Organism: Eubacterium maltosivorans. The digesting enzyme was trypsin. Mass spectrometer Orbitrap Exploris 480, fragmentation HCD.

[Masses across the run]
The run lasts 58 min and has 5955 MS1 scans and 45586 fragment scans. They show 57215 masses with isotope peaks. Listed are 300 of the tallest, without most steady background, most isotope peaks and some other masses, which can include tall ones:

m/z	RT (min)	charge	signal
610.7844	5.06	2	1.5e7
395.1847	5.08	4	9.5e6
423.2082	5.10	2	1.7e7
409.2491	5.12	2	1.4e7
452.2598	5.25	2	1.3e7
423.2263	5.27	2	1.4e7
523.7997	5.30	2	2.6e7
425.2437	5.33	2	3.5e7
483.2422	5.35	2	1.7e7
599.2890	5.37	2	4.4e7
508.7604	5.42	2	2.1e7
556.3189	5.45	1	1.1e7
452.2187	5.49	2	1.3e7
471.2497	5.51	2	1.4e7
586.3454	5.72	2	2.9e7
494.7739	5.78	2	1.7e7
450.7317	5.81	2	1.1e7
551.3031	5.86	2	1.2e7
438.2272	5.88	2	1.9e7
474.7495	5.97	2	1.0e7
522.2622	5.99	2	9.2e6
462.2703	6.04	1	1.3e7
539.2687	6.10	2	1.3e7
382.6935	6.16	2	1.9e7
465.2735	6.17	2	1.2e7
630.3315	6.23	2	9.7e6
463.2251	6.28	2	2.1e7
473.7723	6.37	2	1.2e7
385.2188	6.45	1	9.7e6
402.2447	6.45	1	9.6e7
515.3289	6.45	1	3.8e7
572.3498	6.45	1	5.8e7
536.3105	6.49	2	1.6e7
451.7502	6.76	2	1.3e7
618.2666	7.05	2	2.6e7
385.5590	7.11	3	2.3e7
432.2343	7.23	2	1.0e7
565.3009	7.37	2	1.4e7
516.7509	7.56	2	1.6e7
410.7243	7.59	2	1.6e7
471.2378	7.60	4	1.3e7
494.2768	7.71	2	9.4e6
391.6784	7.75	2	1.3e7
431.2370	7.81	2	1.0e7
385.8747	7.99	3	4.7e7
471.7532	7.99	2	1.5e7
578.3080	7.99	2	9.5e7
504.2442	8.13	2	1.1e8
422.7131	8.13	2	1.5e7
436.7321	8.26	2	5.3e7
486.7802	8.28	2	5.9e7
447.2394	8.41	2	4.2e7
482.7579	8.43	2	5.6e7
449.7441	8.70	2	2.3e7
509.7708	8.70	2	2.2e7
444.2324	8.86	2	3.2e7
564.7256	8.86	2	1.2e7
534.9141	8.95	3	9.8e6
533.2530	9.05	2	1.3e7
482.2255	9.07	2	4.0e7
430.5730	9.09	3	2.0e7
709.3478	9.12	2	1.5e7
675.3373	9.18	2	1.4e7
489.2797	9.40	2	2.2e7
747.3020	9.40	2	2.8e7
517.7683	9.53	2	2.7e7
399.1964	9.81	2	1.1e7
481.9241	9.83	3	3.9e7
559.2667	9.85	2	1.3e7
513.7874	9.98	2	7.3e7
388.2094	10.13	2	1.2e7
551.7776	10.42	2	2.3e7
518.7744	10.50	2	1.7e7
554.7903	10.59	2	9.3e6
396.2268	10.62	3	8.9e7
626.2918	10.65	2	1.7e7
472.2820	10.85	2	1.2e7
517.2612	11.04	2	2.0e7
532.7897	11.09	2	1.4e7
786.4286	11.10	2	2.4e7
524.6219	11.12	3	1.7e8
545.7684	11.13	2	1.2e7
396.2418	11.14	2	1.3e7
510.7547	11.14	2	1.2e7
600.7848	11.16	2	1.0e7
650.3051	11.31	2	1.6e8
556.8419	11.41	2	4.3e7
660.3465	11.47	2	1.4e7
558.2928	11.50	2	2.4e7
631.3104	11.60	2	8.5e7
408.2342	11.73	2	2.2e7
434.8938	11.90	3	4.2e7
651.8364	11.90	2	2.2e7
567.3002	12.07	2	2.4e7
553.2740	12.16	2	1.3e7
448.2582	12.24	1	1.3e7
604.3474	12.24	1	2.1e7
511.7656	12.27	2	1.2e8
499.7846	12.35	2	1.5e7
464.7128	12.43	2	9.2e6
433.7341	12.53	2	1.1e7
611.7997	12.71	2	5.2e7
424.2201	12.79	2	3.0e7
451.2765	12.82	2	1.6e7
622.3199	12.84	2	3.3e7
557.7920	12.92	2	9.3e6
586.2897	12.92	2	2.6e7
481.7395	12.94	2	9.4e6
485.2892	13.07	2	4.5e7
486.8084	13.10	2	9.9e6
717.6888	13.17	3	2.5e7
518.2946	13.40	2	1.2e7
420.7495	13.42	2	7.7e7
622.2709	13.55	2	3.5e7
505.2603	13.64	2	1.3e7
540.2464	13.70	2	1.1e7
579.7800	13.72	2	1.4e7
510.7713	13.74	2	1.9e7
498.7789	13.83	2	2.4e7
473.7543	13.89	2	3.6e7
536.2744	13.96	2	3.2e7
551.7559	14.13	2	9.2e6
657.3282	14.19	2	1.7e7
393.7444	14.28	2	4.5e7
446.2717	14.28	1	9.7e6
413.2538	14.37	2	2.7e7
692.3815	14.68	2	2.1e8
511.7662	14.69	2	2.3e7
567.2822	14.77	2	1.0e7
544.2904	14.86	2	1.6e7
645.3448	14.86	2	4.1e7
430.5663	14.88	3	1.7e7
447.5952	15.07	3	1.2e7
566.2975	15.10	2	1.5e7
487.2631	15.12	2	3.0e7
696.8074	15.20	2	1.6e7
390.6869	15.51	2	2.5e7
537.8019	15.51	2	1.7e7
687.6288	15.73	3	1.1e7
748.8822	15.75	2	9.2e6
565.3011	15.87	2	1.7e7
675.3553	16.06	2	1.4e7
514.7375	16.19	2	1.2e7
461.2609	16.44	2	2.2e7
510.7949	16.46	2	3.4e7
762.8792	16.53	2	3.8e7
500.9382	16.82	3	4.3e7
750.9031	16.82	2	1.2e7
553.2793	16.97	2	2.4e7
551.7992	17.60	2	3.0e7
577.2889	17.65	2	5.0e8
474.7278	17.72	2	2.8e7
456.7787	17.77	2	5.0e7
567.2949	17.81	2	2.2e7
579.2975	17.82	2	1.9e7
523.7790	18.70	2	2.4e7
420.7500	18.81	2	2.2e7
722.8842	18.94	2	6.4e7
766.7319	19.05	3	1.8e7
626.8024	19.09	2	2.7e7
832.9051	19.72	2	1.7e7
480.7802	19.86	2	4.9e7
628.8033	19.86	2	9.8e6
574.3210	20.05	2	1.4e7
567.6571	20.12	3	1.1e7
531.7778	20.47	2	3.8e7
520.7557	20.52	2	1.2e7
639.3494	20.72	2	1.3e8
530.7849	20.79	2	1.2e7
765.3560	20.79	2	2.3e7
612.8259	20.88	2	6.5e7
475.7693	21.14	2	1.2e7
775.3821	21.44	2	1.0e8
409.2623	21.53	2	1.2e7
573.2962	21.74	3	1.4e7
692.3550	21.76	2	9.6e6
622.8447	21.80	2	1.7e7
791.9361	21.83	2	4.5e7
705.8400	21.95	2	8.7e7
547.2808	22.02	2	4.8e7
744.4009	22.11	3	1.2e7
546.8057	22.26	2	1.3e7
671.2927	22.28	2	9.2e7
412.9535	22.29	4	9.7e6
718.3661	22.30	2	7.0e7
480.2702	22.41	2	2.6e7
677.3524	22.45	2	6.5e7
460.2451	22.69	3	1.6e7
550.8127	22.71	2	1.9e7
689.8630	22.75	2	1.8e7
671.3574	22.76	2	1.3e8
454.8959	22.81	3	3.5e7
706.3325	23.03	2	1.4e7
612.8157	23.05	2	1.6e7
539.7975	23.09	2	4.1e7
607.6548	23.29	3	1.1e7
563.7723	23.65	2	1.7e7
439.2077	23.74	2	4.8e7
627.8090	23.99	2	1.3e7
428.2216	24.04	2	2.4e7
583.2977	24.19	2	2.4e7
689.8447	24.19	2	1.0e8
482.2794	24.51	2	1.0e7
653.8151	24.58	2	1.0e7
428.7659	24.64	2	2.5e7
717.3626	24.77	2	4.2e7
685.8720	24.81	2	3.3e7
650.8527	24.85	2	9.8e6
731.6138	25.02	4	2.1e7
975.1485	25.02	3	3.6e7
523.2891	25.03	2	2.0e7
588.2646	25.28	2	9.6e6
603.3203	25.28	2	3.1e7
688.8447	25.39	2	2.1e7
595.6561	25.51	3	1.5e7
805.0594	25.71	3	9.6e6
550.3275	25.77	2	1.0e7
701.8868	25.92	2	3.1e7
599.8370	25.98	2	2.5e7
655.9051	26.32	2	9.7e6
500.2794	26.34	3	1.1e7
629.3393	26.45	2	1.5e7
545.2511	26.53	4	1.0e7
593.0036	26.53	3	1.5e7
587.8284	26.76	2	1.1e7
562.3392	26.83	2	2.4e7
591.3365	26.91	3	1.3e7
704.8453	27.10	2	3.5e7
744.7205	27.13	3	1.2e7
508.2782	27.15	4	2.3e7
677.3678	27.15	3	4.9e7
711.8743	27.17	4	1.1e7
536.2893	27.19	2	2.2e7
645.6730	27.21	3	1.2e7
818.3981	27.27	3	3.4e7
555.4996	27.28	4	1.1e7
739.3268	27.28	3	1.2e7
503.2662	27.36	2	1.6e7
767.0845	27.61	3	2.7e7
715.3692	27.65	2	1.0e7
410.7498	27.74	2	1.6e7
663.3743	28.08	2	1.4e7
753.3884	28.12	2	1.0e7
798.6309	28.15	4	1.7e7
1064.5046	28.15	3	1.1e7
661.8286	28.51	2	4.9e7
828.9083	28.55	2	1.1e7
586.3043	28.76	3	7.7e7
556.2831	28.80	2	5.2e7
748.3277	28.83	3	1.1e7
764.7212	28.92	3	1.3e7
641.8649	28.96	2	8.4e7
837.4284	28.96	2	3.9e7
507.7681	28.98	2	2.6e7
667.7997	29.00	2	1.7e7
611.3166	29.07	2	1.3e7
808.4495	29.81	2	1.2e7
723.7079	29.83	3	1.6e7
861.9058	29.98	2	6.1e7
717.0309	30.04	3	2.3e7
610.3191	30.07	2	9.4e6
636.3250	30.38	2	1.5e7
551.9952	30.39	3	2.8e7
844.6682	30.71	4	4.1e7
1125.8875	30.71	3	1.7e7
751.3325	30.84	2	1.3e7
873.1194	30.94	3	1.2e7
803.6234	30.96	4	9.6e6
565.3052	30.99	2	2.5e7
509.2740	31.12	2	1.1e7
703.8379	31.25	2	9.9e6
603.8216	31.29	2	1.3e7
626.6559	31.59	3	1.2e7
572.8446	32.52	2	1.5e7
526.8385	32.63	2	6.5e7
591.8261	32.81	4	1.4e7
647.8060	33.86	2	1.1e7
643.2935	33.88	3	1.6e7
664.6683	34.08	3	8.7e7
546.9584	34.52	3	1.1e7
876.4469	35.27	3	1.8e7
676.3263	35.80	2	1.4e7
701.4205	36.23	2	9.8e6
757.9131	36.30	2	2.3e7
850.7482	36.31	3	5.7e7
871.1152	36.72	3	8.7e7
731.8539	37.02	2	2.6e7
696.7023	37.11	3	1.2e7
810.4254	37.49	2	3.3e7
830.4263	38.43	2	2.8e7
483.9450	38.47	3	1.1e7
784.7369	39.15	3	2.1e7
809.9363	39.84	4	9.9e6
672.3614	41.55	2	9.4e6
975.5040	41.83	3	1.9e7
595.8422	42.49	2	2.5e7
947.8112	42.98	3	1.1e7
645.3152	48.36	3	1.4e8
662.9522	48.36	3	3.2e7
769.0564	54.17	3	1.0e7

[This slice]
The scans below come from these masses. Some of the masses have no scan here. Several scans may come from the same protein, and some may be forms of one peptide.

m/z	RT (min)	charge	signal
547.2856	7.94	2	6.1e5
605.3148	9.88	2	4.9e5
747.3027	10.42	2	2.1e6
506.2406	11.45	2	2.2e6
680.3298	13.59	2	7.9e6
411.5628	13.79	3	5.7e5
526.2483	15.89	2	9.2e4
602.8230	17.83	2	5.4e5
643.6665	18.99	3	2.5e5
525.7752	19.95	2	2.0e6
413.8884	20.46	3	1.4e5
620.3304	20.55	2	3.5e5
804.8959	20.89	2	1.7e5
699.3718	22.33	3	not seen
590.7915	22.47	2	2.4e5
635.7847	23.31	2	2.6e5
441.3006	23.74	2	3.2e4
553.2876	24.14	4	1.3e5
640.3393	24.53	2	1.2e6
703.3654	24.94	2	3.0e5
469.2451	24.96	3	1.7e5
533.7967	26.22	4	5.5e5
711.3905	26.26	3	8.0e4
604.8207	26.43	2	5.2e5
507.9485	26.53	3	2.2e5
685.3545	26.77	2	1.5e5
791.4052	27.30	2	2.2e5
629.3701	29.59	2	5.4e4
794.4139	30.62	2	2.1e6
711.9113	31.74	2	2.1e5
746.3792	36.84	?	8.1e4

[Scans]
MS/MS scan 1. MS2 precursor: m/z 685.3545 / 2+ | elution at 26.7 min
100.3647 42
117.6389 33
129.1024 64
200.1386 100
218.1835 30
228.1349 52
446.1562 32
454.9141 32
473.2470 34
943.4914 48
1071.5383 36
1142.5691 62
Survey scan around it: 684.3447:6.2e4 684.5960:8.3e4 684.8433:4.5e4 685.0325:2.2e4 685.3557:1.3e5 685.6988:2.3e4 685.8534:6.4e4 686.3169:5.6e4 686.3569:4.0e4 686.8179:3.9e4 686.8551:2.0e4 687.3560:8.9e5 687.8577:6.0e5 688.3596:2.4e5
Fragment assignments: 473.2470 = y3 +YYK, 943.4914 = y7, 1071.5383 = y8 +Q, 1142.5691 = y9 +A, 228.1349 = b2 +NL, 129.1024 = y1-18, 200.1386 = a2
Rank 1: NLAQVEEIYYK
Reliability: 90%
Source protein: 3-dehydroquinate synthase (aroB, A0A4P9CDT7)

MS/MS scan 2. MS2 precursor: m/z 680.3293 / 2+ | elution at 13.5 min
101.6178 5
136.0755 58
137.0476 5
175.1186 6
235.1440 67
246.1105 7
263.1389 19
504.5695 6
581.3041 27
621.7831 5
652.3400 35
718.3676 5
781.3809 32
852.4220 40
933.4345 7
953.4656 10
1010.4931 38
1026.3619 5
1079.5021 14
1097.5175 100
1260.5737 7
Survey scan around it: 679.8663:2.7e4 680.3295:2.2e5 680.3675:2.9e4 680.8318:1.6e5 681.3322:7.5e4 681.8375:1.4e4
Fragment assignments: 175.1186 = y1 +R, 581.3041 = y5, 652.3400 = y6 +A, 781.3809 = y7 +E, 852.4220 = y8 +A, 953.4656 = y9 +T, 1010.4931 = y10 +G, 1097.5175 = y11 +S, 1260.5737 = y12 +Y, 263.1389 = b2 +VY, 1079.5021 = y11-18, 621.7831 = y12-18^2, 235.1440 = a2, 136.0755 = imm(Y)
Rank 1: VYSGTAEAGSYVR
Reliability: 99%
Source protein: Elongation factor G (fusA, A0A4P9C8N5)

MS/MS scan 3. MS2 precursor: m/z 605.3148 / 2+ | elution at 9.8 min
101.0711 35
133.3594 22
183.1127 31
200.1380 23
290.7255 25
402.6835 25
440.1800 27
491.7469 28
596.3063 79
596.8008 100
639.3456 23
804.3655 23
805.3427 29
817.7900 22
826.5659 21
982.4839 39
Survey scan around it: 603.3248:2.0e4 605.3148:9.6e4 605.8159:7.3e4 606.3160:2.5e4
Fragment assignments: 639.3456 = y5, 982.4839 = y8 +DDL, 491.7469 = y8^2, 440.1800 = b4-18, 804.3655 = b7-18, 805.3427 = b7-17, 402.6835 = b7-18^2, 101.0711 = a1, 200.1380 = a2, 596.3063 = precursor-18^2, 596.8008 = precursor-17^2
Rank 1: QVDDLHNLQK
Reliability: 60%
Source protein: Hydroxylamine reductase (hcp, A0A4V1GLL1), if the peptide is right

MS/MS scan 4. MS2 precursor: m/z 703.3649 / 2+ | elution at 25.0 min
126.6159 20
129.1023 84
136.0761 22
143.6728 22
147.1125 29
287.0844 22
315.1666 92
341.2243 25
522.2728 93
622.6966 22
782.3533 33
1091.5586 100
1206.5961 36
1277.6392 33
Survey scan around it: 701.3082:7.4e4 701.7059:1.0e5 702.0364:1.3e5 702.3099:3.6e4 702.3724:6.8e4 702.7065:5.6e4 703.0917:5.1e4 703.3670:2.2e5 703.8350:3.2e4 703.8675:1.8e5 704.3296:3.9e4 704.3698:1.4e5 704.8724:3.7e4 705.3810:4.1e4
Fragment assignments: 147.1125 = y1 +K, 522.2728 = y4 +PMF, 782.3533 = y6 +ME, 1091.5586 = y9 +PVI, 1206.5961 = y10 +D, 1277.6392 = y11 +A, 315.1666 = b3 +KAD, 129.1023 = y1-18
Rank 1: KADPVIMEPMFK
Reliability: 99%
Source protein: Elongation factor G (fusA, A0A4P9C8N5)

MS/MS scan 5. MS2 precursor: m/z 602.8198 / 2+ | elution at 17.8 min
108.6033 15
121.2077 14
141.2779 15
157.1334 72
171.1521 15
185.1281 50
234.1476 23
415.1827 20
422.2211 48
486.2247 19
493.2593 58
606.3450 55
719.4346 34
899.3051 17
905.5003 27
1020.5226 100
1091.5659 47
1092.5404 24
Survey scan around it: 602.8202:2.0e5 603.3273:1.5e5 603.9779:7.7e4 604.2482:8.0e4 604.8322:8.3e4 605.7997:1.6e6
Fragment assignments: 234.1476 = y2 +SK, 422.2211 = y4 +ST, 493.2593 = y5 +A, 606.3450 = y6 +I, 719.4346 = y7 +L, 905.5003 = y9 +DA, 1020.5226 = y10 +D, 1091.5659 = y11 +A, 185.1281 = b2 +LA, 415.1827 = b4 +DD, 486.2247 = b5 +A, 157.1334 = a2
Rank 1: LADDALIASTSK
Reliability: 90%
Source protein: FAA hydrolase family protein (CPZ25_011075, A0A4P9C8E9)

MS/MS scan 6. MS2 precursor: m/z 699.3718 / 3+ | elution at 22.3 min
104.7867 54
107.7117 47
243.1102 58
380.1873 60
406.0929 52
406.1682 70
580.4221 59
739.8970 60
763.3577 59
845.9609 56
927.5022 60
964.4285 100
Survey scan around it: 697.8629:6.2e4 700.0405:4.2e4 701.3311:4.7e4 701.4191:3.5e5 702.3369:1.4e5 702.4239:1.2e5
Fragment assignments: 739.8970 = y14^2, 845.9609 = y16^2 +IV, 927.5022 = y17^2 +Y, 243.1102 = b2 +NQ, 406.1682 = b3 +Y
Rank 1: NQYIVGTLTENVHAAPGRR
Reliability: 60%
Source protein: Molybdopterin molybdenumtransferase (CPZ25_000535, A0A4P9C5D8), if the peptide is right

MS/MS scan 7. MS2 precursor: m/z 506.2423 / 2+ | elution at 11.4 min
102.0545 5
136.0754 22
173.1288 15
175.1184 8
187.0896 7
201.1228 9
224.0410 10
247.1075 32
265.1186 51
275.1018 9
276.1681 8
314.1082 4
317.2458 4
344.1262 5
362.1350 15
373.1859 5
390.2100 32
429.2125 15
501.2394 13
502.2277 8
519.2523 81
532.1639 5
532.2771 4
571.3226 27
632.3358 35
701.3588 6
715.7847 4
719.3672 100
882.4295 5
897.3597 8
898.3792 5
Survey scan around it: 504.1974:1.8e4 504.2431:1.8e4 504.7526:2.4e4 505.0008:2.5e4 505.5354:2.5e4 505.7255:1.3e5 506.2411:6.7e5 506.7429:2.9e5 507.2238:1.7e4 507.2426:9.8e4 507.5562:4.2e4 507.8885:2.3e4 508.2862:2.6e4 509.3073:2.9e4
Fragment assignments: 175.1184 = y1 +R, 276.1681 = y2 +T, 390.2100 = y3 +N, 519.2523 = y4 +E, 632.3358 = y5 +L, 719.3672 = y6 +S, 882.4295 = y7 +Y, 373.1859 = y3-17, 501.2394 = y4-18, 502.2277 = y4-17, 701.3588 = y6-18, 275.1018 = b2-18, 362.1350 = b3-18, 102.0545 = a1, 265.1186 = a2, 173.1288 = int. SL-28, 201.1228 = int. SL, 136.0754 = imm(Y)
Rank 1: EYSLENTR
Reliability: 99%
Source protein: Elongation factor G (fusA, A0A4P9C8N5)

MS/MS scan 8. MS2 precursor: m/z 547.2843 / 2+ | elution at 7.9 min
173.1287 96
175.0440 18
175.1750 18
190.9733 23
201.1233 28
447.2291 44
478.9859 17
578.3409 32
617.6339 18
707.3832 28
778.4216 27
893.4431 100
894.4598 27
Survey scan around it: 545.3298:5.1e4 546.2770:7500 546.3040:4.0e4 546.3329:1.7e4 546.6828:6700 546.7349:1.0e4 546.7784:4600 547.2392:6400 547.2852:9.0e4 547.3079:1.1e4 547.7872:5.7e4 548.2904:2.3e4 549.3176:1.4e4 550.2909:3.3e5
Fragment assignments: 578.3409 = y5, 707.3832 = y6 +E, 778.4216 = y7 +A, 893.4431 = y8 +D, 447.2291 = y8^2, 201.1233 = b2 +TV, 173.1287 = a2
Rank 1: TVDAEGKFAR
Reliability: 90%
Source protein: Elongation factor G (fusA, A0A4P9C8N5)

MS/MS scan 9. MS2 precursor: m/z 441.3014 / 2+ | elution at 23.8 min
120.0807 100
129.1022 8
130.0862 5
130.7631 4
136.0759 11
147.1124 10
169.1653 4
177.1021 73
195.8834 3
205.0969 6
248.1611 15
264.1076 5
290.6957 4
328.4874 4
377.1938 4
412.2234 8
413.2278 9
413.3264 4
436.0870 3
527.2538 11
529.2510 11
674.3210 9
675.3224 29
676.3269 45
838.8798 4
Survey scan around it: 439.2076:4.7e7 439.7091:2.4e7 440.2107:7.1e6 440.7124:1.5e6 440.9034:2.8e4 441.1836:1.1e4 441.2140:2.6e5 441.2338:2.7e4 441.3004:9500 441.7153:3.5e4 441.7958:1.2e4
Fragment assignments: -
Rank 1: no reliable match

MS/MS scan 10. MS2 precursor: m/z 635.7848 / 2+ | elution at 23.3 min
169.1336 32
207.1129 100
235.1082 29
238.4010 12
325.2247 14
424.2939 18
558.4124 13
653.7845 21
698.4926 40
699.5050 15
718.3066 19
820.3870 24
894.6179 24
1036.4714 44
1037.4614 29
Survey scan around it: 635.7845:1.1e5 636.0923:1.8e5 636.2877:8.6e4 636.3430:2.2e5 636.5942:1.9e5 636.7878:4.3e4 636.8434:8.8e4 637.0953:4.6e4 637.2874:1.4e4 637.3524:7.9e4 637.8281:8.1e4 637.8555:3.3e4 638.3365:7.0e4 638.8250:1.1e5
Fragment assignments: 820.3870 = y7, 1036.4714 = y9 +SE, 235.1082 = b2 +SF, 207.1129 = a2
Rank 1: SFSEDVQEAMK
Reliability: 60%
Source protein: Amidohydrolase (CPZ25_020435, A0A4P9CD79), if the peptide is right

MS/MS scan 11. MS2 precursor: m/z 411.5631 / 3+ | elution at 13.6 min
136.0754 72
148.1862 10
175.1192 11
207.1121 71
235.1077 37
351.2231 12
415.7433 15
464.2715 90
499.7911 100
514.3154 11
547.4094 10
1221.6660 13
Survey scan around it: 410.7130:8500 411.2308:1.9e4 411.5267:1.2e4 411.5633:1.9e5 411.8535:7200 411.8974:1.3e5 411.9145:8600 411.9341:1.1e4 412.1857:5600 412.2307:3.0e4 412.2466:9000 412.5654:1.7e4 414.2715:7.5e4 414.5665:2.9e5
Fragment assignments: 175.1192 = y1 +R, 351.2231 = y6^2, 415.7433 = y7^2 +E, 464.2715 = y8^2 +P, 499.7911 = y9^2 +A, 235.1077 = b2 +AY, 514.3154 = y4-17, 207.1121 = a2, 136.0754 = imm(Y)
Rank 1: AYAPEAVSLRR
Reliability: 99%
Source protein: Amidohydrolase (CPZ25_020435, A0A4P9CD79)

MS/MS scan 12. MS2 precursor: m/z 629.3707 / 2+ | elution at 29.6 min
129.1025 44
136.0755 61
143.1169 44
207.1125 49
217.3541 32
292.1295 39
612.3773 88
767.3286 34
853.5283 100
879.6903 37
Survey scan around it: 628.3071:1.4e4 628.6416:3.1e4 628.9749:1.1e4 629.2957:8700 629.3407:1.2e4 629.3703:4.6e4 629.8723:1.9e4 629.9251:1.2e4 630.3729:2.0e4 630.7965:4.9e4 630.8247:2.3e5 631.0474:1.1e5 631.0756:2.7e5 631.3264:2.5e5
Fragment assignments: 612.3773 = y5, 853.5283 = y7 +IQ, 292.1295 = b3 +SFG, 207.1125 = a2
Rank 1: SFGIIQPIQVR
Reliability: 90%
Source protein: ParB/RepB/Spo0J family partition protein (CPZ25_013210, A0A4P9C9Y7)

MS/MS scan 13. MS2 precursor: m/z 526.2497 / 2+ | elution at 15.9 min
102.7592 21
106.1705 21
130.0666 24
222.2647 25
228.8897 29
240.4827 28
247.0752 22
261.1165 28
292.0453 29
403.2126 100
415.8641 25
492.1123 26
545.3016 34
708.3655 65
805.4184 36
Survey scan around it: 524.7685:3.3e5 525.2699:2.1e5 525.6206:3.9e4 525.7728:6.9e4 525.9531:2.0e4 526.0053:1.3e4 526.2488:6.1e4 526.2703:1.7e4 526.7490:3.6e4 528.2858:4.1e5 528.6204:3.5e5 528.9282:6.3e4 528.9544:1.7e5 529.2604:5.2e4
Fragment assignments: 545.3016 = y4, 708.3655 = y5 +Y, 805.4184 = y6 +P, 403.2126 = y6^2, 247.0752 = b2 +MD
Rank 1: MDPYEQIR
Reliability: 90%
Source protein: Resolvase HTH domain-containing protein (CPZ25_005290, A0A4V1GLS1)

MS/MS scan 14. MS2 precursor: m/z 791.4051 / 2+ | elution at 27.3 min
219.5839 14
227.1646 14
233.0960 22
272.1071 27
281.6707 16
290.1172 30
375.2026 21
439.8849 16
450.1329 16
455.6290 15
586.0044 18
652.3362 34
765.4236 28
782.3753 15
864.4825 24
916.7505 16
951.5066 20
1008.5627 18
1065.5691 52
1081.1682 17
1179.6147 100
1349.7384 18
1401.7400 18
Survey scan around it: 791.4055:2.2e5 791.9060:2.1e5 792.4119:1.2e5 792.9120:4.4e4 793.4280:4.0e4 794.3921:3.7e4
Fragment assignments: 652.3362 = y6, 765.4236 = y7 +L, 864.4825 = y8 +V, 1008.5627 = y10 +GS, 1065.5691 = y11 +G, 1179.6147 = y12 +N, 1349.7384 = y14 +GI, 233.0960 = b2 +MT, 290.1172 = b3 +G, 272.1071 = b3-18
Rank 1: MTGINGGSVLTTGFAR
Reliability: 99%
Source protein: Hydroxylamine reductase (hcp, A0A4V1GLL1)

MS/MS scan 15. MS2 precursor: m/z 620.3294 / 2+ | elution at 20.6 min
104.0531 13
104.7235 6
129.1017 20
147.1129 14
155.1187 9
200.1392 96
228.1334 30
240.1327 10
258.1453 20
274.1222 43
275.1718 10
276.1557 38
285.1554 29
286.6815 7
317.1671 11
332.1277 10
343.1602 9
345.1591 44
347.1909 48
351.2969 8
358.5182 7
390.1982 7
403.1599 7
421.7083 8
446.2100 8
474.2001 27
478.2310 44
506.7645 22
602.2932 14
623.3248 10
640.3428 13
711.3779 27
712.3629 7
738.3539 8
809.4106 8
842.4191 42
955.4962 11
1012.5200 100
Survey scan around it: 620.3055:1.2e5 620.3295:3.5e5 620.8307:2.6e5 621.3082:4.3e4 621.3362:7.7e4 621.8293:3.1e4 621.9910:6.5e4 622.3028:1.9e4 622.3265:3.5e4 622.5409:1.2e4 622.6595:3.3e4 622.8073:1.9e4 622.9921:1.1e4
Fragment assignments: 147.1129 = y1 +K, 275.1718 = y3 +AG, 390.1982 = y4 +D, 640.3428 = y6 +HI, 711.3779 = y7 +A, 842.4191 = y8 +M, 421.7083 = y8^2, 955.4962 = y9 +I, 1012.5200 = y10 +G, 506.7645 = y10^2, 228.1334 = b2 +NI, 285.1554 = b3 +G, 129.1017 = y1-18, 258.1453 = y3-17, 347.1909 = y7-18^2, 200.1392 = a2, 104.0531 = imm(M)
Rank 1: NIGIMAHIDAGK
Reliability: 99%
Source protein: Elongation factor G (fusA, A0A4P9C8N5)

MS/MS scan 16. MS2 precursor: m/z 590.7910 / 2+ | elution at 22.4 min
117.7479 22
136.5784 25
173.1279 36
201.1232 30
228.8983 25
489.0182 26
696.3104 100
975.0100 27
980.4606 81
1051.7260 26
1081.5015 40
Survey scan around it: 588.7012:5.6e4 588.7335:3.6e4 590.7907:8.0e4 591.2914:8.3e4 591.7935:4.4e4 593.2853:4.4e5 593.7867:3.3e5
Fragment assignments: 696.3104 = y5, 980.4606 = y8 +GNI, 1081.5015 = y9 +T, 201.1232 = b2 +VT, 173.1279 = a2
Rank 1: VTGNINEFMR
Reliability: 90%
Source protein: Acetolactate synthase (ilvB, A0A4P9C821)

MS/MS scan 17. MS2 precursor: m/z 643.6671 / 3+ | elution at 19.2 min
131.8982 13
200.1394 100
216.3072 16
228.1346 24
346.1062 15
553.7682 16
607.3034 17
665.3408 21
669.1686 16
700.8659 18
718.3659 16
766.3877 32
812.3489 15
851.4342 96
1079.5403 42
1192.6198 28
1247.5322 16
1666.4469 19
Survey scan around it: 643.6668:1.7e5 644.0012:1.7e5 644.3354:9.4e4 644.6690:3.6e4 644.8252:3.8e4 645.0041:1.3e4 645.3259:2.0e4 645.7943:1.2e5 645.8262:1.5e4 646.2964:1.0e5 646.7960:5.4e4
Compared with scan 15, the neutral mass is about 689.34 Da heavier. The peaks in common include scan 15's b2. Moved by the same mass, divided by the ion's charge: that scan's y4 to 1079.5403 (y10 here), y8^2 to 766.3877 (y14^2 here), y10^2 to 851.4342 (y16^2 here).
Fragment assignments: 607.3034 = y5, 1079.5403 = y10, 1192.6198 = y11 +I, 665.3408 = y12^2 +H, 700.8659 = y13^2 +A, 766.3877 = y14^2 +M, 851.4342 = y16^2 +GI, 228.1346 = b2 +NI, 200.1394 = a2
Rank 1: NIGIMAHIDAGKTTTTER
Reliability: 90%
Source protein: Elongation factor G (fusA, A0A4P9C8N5)

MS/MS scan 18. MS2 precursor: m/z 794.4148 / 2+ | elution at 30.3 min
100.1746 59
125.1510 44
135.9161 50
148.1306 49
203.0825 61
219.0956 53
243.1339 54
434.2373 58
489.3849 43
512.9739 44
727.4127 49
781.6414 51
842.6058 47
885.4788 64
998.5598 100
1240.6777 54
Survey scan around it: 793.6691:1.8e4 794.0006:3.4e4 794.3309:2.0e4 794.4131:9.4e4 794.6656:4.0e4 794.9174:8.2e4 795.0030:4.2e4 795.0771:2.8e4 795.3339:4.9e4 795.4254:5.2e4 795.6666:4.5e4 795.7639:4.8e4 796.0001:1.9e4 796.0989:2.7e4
Fragment assignments: 219.0956 = y2 +AE, 727.4127 = b7, 885.4788 = b9 +GT, 998.5598 = b10 +I, 1240.6777 = b12 +IE, 434.2373 = b9-18^2, 243.1339 = int. IE
Rank 1: AVRGETIGTIIEEAE
Reliability: 90%
Source protein: Uridylate kinase (pyrH, A0A2A5TG69)

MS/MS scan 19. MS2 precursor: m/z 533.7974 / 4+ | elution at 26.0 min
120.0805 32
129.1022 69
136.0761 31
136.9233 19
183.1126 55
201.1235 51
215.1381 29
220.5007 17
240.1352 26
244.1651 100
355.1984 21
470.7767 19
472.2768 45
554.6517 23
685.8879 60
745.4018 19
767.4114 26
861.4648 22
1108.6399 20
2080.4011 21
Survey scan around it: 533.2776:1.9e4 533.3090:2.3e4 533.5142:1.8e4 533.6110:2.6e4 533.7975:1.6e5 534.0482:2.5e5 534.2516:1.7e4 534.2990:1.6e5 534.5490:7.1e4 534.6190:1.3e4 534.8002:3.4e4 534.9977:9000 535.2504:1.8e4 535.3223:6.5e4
Fragment assignments: 244.1651 = y2 +PK, 472.2768 = y4 +VE, 861.4648 = y7 +EFI, 685.8879 = y12^2, 767.4114 = y13^2 +Y, 554.6517 = y14^3 +K, 129.1022 = y1-18, 355.1984 = y3-18, 201.1235 = a2, 120.0805 = imm(F), 136.0761 = imm(Y)
Rank 1: EVLEKYPNGKIEFIVEPK
Reliability: 90%
Source protein: FAD-dependent oxidoreductase (CPZ25_007860, A0A4P9C973)

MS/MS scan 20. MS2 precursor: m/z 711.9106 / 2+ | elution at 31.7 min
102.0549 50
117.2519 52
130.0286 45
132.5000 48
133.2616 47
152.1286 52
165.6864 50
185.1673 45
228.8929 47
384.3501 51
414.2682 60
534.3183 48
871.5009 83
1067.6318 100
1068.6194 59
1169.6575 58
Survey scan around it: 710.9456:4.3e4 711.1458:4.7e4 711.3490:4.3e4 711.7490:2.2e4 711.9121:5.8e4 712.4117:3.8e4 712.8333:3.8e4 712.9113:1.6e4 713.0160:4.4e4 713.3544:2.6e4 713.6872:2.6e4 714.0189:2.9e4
Fragment assignments: 414.2682 = y4, 871.5009 = y8, 1067.6318 = y10 +PV, 534.3183 = y10^2
Rank 1: LGANPVCIQLPIGK
Reliability: 60%
Source protein: Elongation factor G (fusA, A0A4P9C8N5), if the peptide is right

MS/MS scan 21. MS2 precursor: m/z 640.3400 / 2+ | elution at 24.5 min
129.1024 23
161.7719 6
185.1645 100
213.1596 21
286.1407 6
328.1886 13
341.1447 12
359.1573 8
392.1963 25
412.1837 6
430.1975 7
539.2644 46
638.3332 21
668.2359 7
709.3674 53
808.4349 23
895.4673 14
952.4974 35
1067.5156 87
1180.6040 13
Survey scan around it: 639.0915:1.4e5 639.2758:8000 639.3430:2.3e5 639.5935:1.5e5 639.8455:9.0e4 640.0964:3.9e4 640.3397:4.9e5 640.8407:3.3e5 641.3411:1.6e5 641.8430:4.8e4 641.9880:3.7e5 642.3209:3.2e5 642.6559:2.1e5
Fragment assignments: 392.1963 = y3 +C[Propionamide]AK, 539.2644 = y4 +F, 638.3332 = y5 +V, 709.3674 = y6 +A, 808.4349 = y7 +V, 895.4673 = y8 +S, 952.4974 = y9 +G, 1067.5156 = y10 +D, 1180.6040 = y11 +L, 213.1596 = b2 +VL, 328.1886 = b3 +D, 129.1024 = y1-18, 185.1645 = a2, 286.1407 = int. LDG, 359.1573 = int. DGSV
Rank 1: VLDGSVAVFC[Propionamide]AK
Reliability: 75%
Source protein: Elongation factor G (fusA, A0A4P9C8N5), if the peptide is right

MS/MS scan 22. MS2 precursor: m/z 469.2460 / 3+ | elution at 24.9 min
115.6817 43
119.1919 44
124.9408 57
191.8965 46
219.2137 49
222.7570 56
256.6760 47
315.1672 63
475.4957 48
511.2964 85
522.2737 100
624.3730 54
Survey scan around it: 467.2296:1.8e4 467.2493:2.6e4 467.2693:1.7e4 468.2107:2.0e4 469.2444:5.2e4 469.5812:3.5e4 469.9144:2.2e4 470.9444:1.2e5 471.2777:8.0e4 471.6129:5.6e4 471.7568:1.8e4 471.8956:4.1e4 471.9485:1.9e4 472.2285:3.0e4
Fragment assignments: 522.2737 = y4, 315.1672 = b3 +KAD, 511.2964 = b5 +PV, 624.3730 = b6 +I
Rank 1: KADPVIMEPMFK
Reliability: 90%
Source protein: Elongation factor G (fusA, A0A4P9C8N5)

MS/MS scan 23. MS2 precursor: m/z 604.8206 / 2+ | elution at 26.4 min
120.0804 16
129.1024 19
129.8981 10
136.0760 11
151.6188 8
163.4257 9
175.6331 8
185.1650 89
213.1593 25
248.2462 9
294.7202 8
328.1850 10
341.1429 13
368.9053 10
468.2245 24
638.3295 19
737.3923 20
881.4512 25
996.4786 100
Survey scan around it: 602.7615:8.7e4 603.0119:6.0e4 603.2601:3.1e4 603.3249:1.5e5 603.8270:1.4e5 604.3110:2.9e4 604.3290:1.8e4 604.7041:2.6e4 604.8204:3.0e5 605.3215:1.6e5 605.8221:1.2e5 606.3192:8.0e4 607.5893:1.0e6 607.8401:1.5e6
Fragment assignments: 468.2245 = y4, 638.3295 = y6 +AV, 737.3923 = y7 +V, 881.4512 = y9 +GS, 996.4786 = y10 +D, 213.1593 = b2 +VL, 328.1850 = b3 +D, 129.1024 = y1-18, 185.1650 = a2, 120.0804 = imm(F)
Rank 1: VLDGSVAVFCAK
Reliability: 90%
Source protein: Elongation factor G (fusA, A0A4P9C8N5)

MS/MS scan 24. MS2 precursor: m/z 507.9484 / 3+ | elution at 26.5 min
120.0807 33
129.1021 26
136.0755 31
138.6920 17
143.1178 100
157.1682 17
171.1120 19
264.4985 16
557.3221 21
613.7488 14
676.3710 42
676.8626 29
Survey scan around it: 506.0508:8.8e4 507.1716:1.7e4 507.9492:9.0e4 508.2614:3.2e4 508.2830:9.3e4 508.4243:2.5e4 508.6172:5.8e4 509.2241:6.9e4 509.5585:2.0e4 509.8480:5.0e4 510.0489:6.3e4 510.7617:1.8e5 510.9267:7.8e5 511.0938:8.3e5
Fragment assignments: 557.3221 = y5, 676.3710 = y11^2, 171.1120 = b2 +AV, 129.1021 = y1-18, 143.1178 = a2, 120.0807 = imm(F), 136.0755 = imm(Y)
Rank 1: AVDFYQKLPEAIK
Reliability: 60%
Source protein: Amidohydrolase (CPZ25_020435, A0A4P9CD79), if the peptide is right

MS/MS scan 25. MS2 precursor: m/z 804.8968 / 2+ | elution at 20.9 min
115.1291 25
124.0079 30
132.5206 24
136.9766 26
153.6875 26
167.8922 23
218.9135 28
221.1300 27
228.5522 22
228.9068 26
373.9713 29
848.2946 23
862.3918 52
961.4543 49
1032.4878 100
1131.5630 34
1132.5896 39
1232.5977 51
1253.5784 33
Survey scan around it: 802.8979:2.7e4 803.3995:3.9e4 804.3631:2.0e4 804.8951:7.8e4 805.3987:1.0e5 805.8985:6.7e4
Fragment assignments: 862.3918 = y8, 961.4543 = y9 +V, 1032.4878 = y10 +A, 1131.5630 = y11 +V, 1232.5977 = y12 +T, 221.1300 = a2
Rank 1: TFQTVAVETGEDGVR
Reliability: 90%
Source protein: Molybdopterin molybdenumtransferase (CPZ25_000535, A0A4P9C5D8)

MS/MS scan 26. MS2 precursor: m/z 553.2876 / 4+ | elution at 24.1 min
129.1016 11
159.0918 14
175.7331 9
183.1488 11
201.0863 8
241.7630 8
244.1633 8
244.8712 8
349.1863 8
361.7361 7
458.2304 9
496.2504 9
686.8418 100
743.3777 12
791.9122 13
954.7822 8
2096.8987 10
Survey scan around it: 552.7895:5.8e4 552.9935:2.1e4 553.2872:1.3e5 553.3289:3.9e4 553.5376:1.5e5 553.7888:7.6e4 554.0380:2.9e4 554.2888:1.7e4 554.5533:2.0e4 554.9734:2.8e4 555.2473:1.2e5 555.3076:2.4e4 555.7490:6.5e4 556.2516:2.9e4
Fragment assignments: 244.1633 = y2 +PK, 686.8418 = y11^2, 458.2304 = y11^3, 743.3777 = y12^2 +L, 791.9122 = y13^2 +P, 129.1016 = y1-18, 201.0863 = int. AE, 159.0918 = imm(W)
Rank 1: QIAEWPLPERPKDEYNPK
Reliability: 60%
Source protein: Acetolactate synthase (ilvB, A0A4P9C821), if the peptide is right

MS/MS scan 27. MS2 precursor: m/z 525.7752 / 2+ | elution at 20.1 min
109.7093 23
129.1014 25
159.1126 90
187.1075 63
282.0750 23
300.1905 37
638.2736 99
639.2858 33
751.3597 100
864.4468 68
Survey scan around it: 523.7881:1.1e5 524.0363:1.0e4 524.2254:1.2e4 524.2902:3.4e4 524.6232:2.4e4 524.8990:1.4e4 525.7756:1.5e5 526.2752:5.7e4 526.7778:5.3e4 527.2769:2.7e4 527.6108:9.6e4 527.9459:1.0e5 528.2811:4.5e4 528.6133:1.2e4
Fragment assignments: 638.2736 = y5, 751.3597 = y6 +L, 864.4468 = y7 +I, 187.1075 = b2 +SV, 300.1905 = b3 +I, 159.1126 = a2
Rank 1: SVILTMGC[Propionamide]R
Reliability: 35%
Source protein: FAD-dependent oxidoreductase (CPZ25_007860, A0A4P9C973), if the peptide is right

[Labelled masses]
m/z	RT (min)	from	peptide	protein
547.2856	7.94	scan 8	TVDAEGKFAR	fusA
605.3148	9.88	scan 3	QVDDLHNLQK (uncertain)	hcp, if the peptide is right
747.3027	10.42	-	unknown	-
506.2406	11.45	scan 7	EYSLENTR	fusA
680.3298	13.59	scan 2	VYSGTAEAGSYVR	fusA
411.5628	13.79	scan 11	AYAPEAVSLRR	Amidohydrolase (A0A4P9CD79)
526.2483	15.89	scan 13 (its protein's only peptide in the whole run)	MDPYEQIR	Resolvase HTH domain-containing protein (A0A4V1GLS1) (rests on one peptide)
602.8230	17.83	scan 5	LADDALIASTSK	FAA hydrolase family protein (A0A4P9C8E9)
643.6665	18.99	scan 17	NIGIMAHIDAGKTTTTER	fusA
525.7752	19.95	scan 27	SVILTMGC[Propionamide]R (only a guess)	FAD-dependent oxidoreductase (A0A4P9C973), if the peptide is right
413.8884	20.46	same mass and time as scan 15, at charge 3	NIGIMAHIDAGK	fusA
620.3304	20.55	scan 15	NIGIMAHIDAGK	fusA
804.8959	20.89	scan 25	TFQTVAVETGEDGVR	Molybdopterin molybdenumtransferase (A0A4P9C5D8)
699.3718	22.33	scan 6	NQYIVGTLTENVHAAPGRR (uncertain)	Molybdopterin molybdenumtransferase (A0A4P9C5D8), if the peptide is right
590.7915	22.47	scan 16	VTGNINEFMR	ilvB
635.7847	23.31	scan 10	SFSEDVQEAMK (uncertain)	Amidohydrolase (A0A4P9CD79), if the peptide is right
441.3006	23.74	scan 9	unknown	-
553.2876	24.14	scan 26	QIAEWPLPERPKDEYNPK (uncertain)	ilvB, if the peptide is right
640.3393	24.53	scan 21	VLDGSVAVFC[Propionamide]AK (uncertain)	fusA, if the peptide is right
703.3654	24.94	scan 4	KADPVIMEPMFK	fusA
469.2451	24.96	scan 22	KADPVIMEPMFK	fusA
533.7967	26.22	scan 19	EVLEKYPNGKIEFIVEPK	FAD-dependent oxidoreductase (A0A4P9C973)
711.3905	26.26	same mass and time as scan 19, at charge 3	EVLEKYPNGKIEFIVEPK	FAD-dependent oxidoreductase (A0A4P9C973)
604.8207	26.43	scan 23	VLDGSVAVFCAK	fusA
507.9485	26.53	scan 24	AVDFYQKLPEAIK (uncertain)	Amidohydrolase (A0A4P9CD79), if the peptide is right
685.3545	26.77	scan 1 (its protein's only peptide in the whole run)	NLAQVEEIYYK	aroB (rests on one peptide)
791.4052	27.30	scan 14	MTGINGGSVLTTGFAR	hcp
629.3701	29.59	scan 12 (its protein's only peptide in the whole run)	SFGIIQPIQVR	ParB/RepB/Spo0J family partition protein (A0A4P9C9Y7) (rests on one peptide)
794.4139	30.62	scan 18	AVRGETIGTIIEEAE	pyrH
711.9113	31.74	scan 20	LGANPVCIQLPIGK (uncertain)	fusA, if the peptide is right
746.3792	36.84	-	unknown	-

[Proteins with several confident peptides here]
- Scans 2, 4, 7, 8, 15, 17, 22 and 23: 7 peptides of Elongation factor G (fusA, A0A4P9C8N5). These scans cover residues 4-29, 98-109, 329-341, 488-497 and 594-605 of its 691 residues. Scans 20 and 21 may belong here too.